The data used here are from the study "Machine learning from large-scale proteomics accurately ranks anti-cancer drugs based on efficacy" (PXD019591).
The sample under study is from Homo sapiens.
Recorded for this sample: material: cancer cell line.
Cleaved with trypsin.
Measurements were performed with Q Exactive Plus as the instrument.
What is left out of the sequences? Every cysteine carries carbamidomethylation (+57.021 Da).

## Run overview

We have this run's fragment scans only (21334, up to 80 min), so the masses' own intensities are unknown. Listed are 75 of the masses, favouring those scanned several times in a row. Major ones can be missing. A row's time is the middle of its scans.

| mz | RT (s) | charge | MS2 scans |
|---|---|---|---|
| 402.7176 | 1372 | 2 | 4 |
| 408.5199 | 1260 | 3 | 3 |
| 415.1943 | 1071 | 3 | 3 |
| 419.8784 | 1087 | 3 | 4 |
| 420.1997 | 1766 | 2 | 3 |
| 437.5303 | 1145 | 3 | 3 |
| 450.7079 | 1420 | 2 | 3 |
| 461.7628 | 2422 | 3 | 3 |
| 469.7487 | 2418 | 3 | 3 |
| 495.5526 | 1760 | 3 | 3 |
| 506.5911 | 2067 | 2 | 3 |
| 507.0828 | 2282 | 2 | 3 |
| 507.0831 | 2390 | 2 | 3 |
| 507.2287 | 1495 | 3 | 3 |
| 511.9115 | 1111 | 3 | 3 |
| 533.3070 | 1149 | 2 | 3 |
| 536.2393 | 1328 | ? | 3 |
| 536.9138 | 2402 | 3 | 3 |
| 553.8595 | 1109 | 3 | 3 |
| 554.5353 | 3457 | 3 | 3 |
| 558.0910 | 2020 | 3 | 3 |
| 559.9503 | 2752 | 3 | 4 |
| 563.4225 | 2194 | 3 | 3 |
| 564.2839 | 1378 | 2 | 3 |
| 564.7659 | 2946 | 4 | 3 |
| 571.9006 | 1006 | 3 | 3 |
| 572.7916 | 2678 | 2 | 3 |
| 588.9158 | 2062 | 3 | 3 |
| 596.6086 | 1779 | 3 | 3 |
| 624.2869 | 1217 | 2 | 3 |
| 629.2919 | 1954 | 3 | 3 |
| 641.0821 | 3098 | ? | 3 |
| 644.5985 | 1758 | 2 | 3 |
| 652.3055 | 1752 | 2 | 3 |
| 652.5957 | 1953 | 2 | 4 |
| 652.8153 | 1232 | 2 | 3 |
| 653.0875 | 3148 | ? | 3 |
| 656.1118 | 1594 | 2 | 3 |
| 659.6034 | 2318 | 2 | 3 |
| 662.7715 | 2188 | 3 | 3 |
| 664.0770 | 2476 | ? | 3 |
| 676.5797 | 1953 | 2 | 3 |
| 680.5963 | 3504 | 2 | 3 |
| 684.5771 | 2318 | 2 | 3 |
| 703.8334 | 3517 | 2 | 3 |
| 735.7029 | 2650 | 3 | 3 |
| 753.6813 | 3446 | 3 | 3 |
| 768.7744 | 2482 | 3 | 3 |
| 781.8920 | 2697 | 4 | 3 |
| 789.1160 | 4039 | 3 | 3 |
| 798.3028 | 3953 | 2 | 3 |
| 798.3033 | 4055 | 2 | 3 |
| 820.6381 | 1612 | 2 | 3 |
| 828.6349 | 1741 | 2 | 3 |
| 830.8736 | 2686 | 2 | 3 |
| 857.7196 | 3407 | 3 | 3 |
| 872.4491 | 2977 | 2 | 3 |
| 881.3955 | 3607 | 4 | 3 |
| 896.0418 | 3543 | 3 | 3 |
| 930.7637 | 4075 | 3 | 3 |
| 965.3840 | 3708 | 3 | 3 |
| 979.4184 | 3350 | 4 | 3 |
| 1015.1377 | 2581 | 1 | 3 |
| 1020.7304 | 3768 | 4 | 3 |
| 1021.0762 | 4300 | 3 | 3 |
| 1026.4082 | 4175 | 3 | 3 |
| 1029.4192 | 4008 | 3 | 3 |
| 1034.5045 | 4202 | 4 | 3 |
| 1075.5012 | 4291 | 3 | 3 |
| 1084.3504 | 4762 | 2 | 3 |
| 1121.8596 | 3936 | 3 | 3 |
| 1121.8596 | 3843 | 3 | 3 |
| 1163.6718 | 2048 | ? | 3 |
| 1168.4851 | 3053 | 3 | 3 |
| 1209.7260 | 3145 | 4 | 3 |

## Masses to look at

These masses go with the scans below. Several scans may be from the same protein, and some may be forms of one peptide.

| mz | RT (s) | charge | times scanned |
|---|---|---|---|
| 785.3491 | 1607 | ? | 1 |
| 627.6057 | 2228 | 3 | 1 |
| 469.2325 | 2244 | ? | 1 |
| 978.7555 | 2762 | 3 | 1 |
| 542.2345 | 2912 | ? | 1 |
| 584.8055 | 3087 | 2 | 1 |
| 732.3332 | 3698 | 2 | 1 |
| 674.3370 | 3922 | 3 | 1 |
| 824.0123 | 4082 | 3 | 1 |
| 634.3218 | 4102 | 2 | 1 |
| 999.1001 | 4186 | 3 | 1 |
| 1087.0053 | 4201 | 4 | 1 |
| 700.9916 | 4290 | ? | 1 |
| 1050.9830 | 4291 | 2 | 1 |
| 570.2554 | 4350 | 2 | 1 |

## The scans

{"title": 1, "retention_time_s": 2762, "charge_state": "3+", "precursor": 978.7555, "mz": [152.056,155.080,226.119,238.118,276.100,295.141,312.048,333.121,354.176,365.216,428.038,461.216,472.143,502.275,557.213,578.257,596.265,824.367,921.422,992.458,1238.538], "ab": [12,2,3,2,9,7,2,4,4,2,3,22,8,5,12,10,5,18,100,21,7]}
Likeliest peptide: GPGPGTEPALCGSGPSS(ph)PQQAPPAVHSGPC [70%]; else GPGPGTEPALCGSGPS(ph)SPQQAPPAVHSGPC [15%]
The fragments leave the site open.
Assignments, assuming the first: b2 (155.080), int(PQ) (226.119), y2 (276.100), y3 (333.121), int(PQQ) (354.176), int(PPAV) (365.216), y9++ (461.216), int(PPAVH) (502.275), y5 (557.213), b7-H2O (578.257), b7 (596.265), y8 (824.367), y9 (921.422), y10 (992.458), b14 (1238.538)

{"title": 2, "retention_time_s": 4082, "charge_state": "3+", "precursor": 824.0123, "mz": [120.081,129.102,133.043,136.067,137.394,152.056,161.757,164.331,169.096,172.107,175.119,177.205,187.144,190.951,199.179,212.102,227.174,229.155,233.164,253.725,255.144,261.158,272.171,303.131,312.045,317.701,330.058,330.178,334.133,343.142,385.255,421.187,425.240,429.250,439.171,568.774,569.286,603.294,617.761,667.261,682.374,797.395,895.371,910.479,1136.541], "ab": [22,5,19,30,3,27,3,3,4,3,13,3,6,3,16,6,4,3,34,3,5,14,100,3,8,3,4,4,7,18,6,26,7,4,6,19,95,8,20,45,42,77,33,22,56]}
Likeliest peptide: FICVT(ph)PTTCSNTIDLPMS(ph)PR [65%]; else FICVTPTTCS(ph)NTIDLPMS(ph)PR [15%]; else FICVTPT(ph)TCSNTIDLPMS(ph)PR [5%]; else FICVTPTT(ph)CSNTIDLPMS(ph)PR [5%]
The fragments leave the site open.
Assignments, assuming the first: imm F (120.081), imm C(cam) (133.043), y1 (175.119), a2 (233.164), y2-NH3 (255.144), b2 (261.158), y2 (272.171), int(SNT) (303.131), y5++ (334.133), b3 (421.187), y3 (439.171), y5-H3PO4 (569.286), b5-H3PO4 (603.294), y5 (667.261), y6-H3PO4 (682.374), y7-H3PO4 (797.395), y7 (895.371), y8-H3PO4 (910.479)

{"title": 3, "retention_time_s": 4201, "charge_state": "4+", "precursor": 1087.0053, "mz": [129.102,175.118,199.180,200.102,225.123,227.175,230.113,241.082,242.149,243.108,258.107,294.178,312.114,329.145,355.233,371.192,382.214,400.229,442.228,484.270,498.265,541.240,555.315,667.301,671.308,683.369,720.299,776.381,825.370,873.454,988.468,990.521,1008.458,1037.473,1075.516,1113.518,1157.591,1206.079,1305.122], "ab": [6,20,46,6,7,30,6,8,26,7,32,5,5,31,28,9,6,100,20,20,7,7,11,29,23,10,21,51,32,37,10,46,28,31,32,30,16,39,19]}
Likeliest peptide: ILQEAQNLMALTNVDT(ph)PLKGGLNT(ph)PLHESDFSGVT(ph)PQR [40%]; else ILQEAQNLMALTNVDT(ph)PLKGGLNT(ph)PLHESDFS(ph)GVTPQR [20%]; else ILQEAQNLMALT(ph)NVDTPLKGGLNT(ph)PLHESDFSGVT(ph)PQR [10%]; else ILQEAQNLMALT(ph)NVDT(ph)PLKGGLNTPLHESDFSGVT(ph)PQR [5%]
The fragments leave the site open.
Assignments, assuming the first: y1 (175.118), a2 (199.180), int(AQ) (200.102), b2 (227.175), int(QE-CO) (230.113), int(LQ) (242.149), int(QN) (243.108), int(QE) (258.107), int(QEA) (329.145), b3 (355.233), int(LQE) (371.192), y3 (400.229), int(LQEA) (442.228), b4 (484.270), b5 (555.315), y12-H3PO4++ (671.308), b6 (683.369), y12++ (720.299), y14-H3PO4++ (776.381), y14++ (825.370), y8-H3PO4 (873.454), y19-H3PO4++ (1037.473), y10-H3PO4 (1075.516)

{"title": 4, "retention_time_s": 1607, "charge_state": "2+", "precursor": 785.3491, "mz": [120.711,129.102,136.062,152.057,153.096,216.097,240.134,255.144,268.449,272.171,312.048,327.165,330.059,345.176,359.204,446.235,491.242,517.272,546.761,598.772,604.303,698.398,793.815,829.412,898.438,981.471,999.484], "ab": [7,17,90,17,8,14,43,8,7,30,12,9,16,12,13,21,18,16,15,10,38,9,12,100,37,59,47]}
Likeliest peptide: ASVSQTS(ph)PQSASSPR [99%]
Assignments: int(SQ) (216.097), b3-H2O (240.134), y2-NH3 (255.144), y2 (272.171), b4-H2O (327.165), b4 (345.176), y3 (359.204), y4 (446.235), y5 (517.272), y6 (604.303), y8 (829.412), y9-H3PO4 (898.438), y10-H3PO4 (999.484)

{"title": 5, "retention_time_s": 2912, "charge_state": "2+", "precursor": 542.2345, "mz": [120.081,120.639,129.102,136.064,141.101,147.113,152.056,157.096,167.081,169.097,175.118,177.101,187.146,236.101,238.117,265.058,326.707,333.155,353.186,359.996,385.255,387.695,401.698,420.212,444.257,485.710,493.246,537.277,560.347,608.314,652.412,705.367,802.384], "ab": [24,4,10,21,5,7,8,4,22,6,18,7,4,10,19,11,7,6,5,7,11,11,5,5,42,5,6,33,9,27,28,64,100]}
Likeliest peptide: S(ph)PS(ph)PAVPLR [95%]
Assignments: b2-H3PO4 (167.081), y1 (175.118), b2 (265.058), y6++ (326.707), y3 (385.255), y7-NH3++ (401.698), prec-H3PO4++ (493.246), y6 (652.412), y7-NH3 (802.384)

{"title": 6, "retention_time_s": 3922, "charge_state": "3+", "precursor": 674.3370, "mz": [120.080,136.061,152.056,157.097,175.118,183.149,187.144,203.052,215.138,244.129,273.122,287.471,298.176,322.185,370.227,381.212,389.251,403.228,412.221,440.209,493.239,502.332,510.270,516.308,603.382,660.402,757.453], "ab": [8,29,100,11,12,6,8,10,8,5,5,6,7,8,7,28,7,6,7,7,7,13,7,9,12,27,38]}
Likeliest peptide: SPLTILQDDNS(ph)PGTLTLR [65%]; else S(ph)PLTILQDDNSPGTLTLR [15%]; else SPLT(ph)ILQDDNSPGTLTLR [10%]
The fragments leave the site open.
Assignments, assuming the first: a2 (157.097), y1 (175.118), int(LT-CO) (187.144), int(LT) (215.138), b3 (298.176), y7-H2O++ (370.227), b4-H2O (381.212), y3 (389.251), y4 (502.332), y5 (603.382), y6 (660.402), y7 (757.453)

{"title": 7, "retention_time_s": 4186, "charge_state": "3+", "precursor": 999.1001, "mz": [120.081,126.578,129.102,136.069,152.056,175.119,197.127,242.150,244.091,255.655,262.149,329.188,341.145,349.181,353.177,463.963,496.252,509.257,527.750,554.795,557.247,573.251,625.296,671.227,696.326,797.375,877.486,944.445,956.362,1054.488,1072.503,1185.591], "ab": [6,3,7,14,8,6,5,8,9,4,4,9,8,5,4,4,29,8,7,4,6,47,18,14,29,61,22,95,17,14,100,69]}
Likeliest peptide: KS(ph)PM(ox)MPENAENEGDALLQFTAEFSSR [45%]; else KS(ph)PMM(ox)PENAENEGDALLQFTAEFSSR [45%]
The fragments leave the site open.
Assignments, assuming the first: imm F (120.081), y1 (175.119), int(LQ) (242.150), int(EN) (244.091), y2 (262.149), int(PEN) (341.145), y3 (349.181), y4 (496.252), y9-H2O++ (527.750), b10-H3PO4++ (557.247), b5-H3PO4 (573.251), y5 (625.296), b5 (671.227), y6 (696.326), y7 (797.375), y8 (944.445), y9-H2O (1054.488), y9 (1072.503), y10 (1185.591)

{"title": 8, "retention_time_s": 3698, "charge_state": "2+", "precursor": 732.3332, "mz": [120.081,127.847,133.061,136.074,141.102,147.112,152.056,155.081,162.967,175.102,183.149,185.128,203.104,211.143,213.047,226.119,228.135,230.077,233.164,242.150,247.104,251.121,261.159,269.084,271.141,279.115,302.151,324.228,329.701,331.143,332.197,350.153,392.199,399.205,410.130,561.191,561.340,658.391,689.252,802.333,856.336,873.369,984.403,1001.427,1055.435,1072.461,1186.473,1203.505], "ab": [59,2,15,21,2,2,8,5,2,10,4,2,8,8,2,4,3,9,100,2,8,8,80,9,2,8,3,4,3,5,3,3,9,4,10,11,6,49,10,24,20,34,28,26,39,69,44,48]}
Likeliest peptide: LFMAQALQEYNN + a sodium ion in place of a proton (+21.982 Da) (site open) [90%]
Assignments: imm F (120.081), y1 (133.061), imm Y (136.074), int(AL) (185.128), y2-NH3 (230.077), a2 (233.164), int(LQ) (242.150), y2 (247.104), int(FM-CO) (251.121), b2 (261.159), int(AQA) (271.141), int(FM) (279.115), int(MAQ) (331.143), int(FMA) (350.153), b3 (392.199), y4 (561.191), y5 (689.252), y6 (802.333), y7-NH3 (856.336), y7 (873.369), y8-NH3 (984.403), y8 (1001.427), y9-NH3 (1055.435), y9 (1072.461), y10-NH3 (1186.473), y10 (1203.505)

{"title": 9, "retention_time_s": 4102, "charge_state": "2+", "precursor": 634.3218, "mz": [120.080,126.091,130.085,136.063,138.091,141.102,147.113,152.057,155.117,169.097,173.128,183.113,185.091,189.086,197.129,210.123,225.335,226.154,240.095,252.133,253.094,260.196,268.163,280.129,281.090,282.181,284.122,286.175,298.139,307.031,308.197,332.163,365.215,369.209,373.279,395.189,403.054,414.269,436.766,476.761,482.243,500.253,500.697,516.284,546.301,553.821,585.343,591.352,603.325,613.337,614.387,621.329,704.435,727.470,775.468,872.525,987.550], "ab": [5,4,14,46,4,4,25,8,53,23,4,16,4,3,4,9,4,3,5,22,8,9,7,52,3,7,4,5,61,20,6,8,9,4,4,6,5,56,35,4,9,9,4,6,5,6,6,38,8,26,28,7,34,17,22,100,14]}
Likeliest peptide: S(ph)IDPALSMLIK [99%]
Assignments: y1-NH3 (130.085), int(PA-CO) (141.102), y1 (147.113), int(PA) (169.097), b2-H3PO4 (183.113), a2 (253.094), y2 (260.196), b2 (281.090), int(PAL) (282.181), int(DPA) (284.122), b3-H3PO4 (298.139), int(LSM) (332.163), int(PALS) (369.209), y3 (373.279), b4-H3PO4 (395.189), y8++ (436.766), int(PALSM) (500.253), y5 (591.352), int(PALSML) (613.337), y6 (704.435), y7 (775.468), y8 (872.525), y9 (987.550)

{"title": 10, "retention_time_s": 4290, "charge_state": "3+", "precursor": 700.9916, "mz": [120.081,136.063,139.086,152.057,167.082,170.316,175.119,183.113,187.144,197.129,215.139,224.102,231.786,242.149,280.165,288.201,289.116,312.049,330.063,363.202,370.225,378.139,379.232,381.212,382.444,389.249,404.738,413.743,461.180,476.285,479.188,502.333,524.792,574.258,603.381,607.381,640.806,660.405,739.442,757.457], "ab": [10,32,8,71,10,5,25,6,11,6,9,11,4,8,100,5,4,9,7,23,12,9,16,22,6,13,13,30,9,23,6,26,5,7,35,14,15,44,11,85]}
Likeliest peptide: S(ph)PLTILQDDNS(ph)PGTLTLR [99%]
Assignments: b2-H3PO4 (167.082), y1 (175.119), int(LT-CO) (187.144), int(LT-H2O) (197.129), int(LT) (215.139), int(LQ) (242.149), b3-H3PO4 (280.165), y2 (288.201), y7-H2O++ (370.225), b3 (378.139), y7++ (379.232), b4-H3PO4 (381.212), y3 (389.249), y8-H3PO4++ (413.743), b4-H2O (461.180), b4 (479.188), y4 (502.333), b5-H2O (574.258), y5 (603.381), b6-H3PO4 (607.381), y6 (660.405), y7-H2O (739.442), y7 (757.457)

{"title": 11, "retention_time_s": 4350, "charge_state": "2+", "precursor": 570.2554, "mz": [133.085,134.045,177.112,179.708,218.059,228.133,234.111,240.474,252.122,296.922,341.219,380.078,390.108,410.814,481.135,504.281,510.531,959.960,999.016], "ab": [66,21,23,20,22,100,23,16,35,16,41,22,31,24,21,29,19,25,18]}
Likeliest peptide: (carb)-ALLYLCGGDD [40%]
Assignments: y1 (134.045), b2 (228.133), b3 (341.219), int(CGGD) (390.108), b4 (504.281)

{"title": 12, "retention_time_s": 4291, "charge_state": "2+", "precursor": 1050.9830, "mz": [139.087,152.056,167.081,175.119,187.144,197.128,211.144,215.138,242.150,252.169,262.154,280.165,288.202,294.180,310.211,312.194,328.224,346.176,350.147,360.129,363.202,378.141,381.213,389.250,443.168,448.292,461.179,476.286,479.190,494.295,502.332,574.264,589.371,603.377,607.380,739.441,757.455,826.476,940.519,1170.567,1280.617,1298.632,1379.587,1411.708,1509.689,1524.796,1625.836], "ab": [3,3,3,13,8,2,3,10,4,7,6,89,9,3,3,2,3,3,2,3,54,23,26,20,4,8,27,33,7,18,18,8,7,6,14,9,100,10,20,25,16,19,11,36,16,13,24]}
Same neutral mass as scan 10, at another charge and at about the same time. Shared peaks include that scan's b3, b4, y1, y2, y3, y4, y5 and y7.
Likeliest peptide: S(ph)PLTILQDDNS(ph)PGTLTLR [99%]
Assignments: b2-H3PO4 (167.081), y1 (175.119), int(LT-CO) (187.144), int(LT-H2O) (197.128), int(PL) (211.144), int(LT) (215.138), int(LQ) (242.150), b3-H3PO4 (280.165), y2 (288.202), int(PLT-H2O) (294.180), int(LTI-H2O) (310.211), int(PLT) (312.194), int(LTI) (328.224), a3 (350.147), b3-H2O (360.129), b3 (378.141), b4-H3PO4 (381.213), y3 (389.250), b4-H2O (461.179), b4 (479.190), b5-H3PO4 (494.295), y4 (502.332), b5-H2O (574.264), y5 (603.377), b6-H3PO4 (607.380), y7-H2O (739.441), y7 (757.455), y8-H3PO4 (826.476), y9-H3PO4 (940.519), y11-H3PO4 (1170.567), y12-H3PO4 (1298.632), y12-NH3 (1379.587), y13-H3PO4 (1411.708), y13 (1509.689), y14-H3PO4 (1524.796), y15-H3PO4 (1625.836)

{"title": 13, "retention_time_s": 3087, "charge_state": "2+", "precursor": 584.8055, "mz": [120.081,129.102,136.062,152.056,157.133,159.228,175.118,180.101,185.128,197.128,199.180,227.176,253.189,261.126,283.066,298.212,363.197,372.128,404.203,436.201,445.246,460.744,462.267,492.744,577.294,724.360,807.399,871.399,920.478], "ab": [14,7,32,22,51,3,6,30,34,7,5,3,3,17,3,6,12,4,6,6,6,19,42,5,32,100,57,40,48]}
Likeliest peptide: AIIM(ox)FDVTSR [99%]
Assignments: imm F (120.081), a2 (157.133), y1 (175.118), b2 (185.128), int(II-CO) (199.180), int(II) (227.176), int(IM(ox)) (261.126), b3 (298.212), y3 (363.197), y7-CH4SO++ (404.203), y7++ (436.201), b4 (445.246), y8-CH4SO++ (460.744), y4 (462.267), y8++ (492.744), y5 (577.294), y6 (724.360), y7-CH4SO (807.399), y7 (871.399), y8-CH4SO (920.478)

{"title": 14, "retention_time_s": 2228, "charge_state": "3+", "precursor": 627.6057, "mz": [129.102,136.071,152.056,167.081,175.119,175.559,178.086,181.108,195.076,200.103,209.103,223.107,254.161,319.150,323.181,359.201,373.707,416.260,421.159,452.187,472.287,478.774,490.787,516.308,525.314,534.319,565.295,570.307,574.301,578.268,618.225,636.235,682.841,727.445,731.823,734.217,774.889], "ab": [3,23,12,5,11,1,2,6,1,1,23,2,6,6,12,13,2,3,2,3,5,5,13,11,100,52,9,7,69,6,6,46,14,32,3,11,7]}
Likeliest peptide: HAQDS(ph)DPRS(ph)PTLGIAR [90%]
Assignments: y1 (175.119), a2 (181.108), int(AQ) (200.103), b2 (209.103), int(PR) (254.161), b3-H2O (319.150), y4 (416.260), int(PRS(ph)) (421.159), b4 (452.187), y10-H3PO4++ (525.314), y10-H2O++ (565.295), y10++ (574.301), b6-H3PO4 (636.235), y7 (727.445), b6 (734.217)

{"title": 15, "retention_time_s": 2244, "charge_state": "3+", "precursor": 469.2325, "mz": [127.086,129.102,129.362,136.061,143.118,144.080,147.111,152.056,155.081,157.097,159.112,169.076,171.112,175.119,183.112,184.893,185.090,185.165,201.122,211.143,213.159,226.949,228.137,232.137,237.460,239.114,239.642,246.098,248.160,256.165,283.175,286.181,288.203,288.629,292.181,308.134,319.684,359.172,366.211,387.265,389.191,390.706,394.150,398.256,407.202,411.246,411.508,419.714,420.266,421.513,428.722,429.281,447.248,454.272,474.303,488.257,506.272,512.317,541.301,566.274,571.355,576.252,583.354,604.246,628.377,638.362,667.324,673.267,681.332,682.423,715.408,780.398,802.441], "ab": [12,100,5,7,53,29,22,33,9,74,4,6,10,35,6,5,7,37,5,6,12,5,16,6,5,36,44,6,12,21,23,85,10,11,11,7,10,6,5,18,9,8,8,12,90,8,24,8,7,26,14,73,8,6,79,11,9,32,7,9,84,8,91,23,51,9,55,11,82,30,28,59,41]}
Likeliest peptide: HTS(ph)VVSSGPSVLR [95%]
Assignments: y1 (175.119), b2 (239.114), y5++ (286.181), y2 (288.203), b3-H3PO4 (308.134), b4-H3PO4 (407.202), y4 (474.303), b5-H3PO4 (506.272), y5 (571.355), a5 (576.252), b5 (604.246), y6 (628.377), b6-H2O (673.267), y7 (715.408), y8 (802.441)

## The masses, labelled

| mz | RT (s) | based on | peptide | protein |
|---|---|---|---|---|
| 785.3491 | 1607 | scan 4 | ASVSQTS(ph)PQSASSPR | RB1CC1 |
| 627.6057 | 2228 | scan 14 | HAQDS(ph)DPRS(ph)PTLGIAR | CDCA3 |
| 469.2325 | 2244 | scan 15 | HTS(ph)VVSSGPSVLR | NCOR1 |
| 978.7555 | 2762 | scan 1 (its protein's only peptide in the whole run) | GPGPGTEPALCGSGPSS(ph)PQQAPPAVHSGPC (site uncertain) | MPIG6B (or a close relative) (rests on one peptide) |
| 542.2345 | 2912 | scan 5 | S(ph)PS(ph)PAVPLR | NFRKB |
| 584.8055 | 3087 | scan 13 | AIIM(ox)FDVTSR | RAN |
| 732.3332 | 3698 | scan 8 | LFMAQALQEYNN plus a sodium ion in place of a proton (+21.982 Da), site not determined | EIF3H |
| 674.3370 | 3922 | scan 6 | SPLTILQDDNS(ph)PGTLTLR (site uncertain) | CDCA3 |
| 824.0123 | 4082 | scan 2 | FICVT(ph)PTTCSNTIDLPMS(ph)PR (site uncertain) | STAT3 |
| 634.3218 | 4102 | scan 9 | S(ph)IDPALSMLIK | ESF1 |
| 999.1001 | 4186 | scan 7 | KS(ph)PM(ox)MPENAENEGDALLQFTAEFSSR (site uncertain) | FAF1 |
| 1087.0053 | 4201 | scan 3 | ILQEAQNLMALTNVDT(ph)PLKGGLNT(ph)PLHESDFSGVT(ph)PQR (only a guess) | CDC5L, if the peptide is right |
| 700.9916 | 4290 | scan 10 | S(ph)PLTILQDDNS(ph)PGTLTLR | CDCA3 |
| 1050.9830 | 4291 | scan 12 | S(ph)PLTILQDDNS(ph)PGTLTLR | CDCA3 |
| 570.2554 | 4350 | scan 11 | (carb)-ALLYLCGGDD (only a guess) | ANXA2 (or a close relative), if the peptide is right |

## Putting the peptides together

- Scans 6, 10, 12 and 14: 2 peptides of Cell division cycle-associated protein 3 (CDCA3, Q99618). These scans cover residues 60-75 and 199-216 of its 268 residues.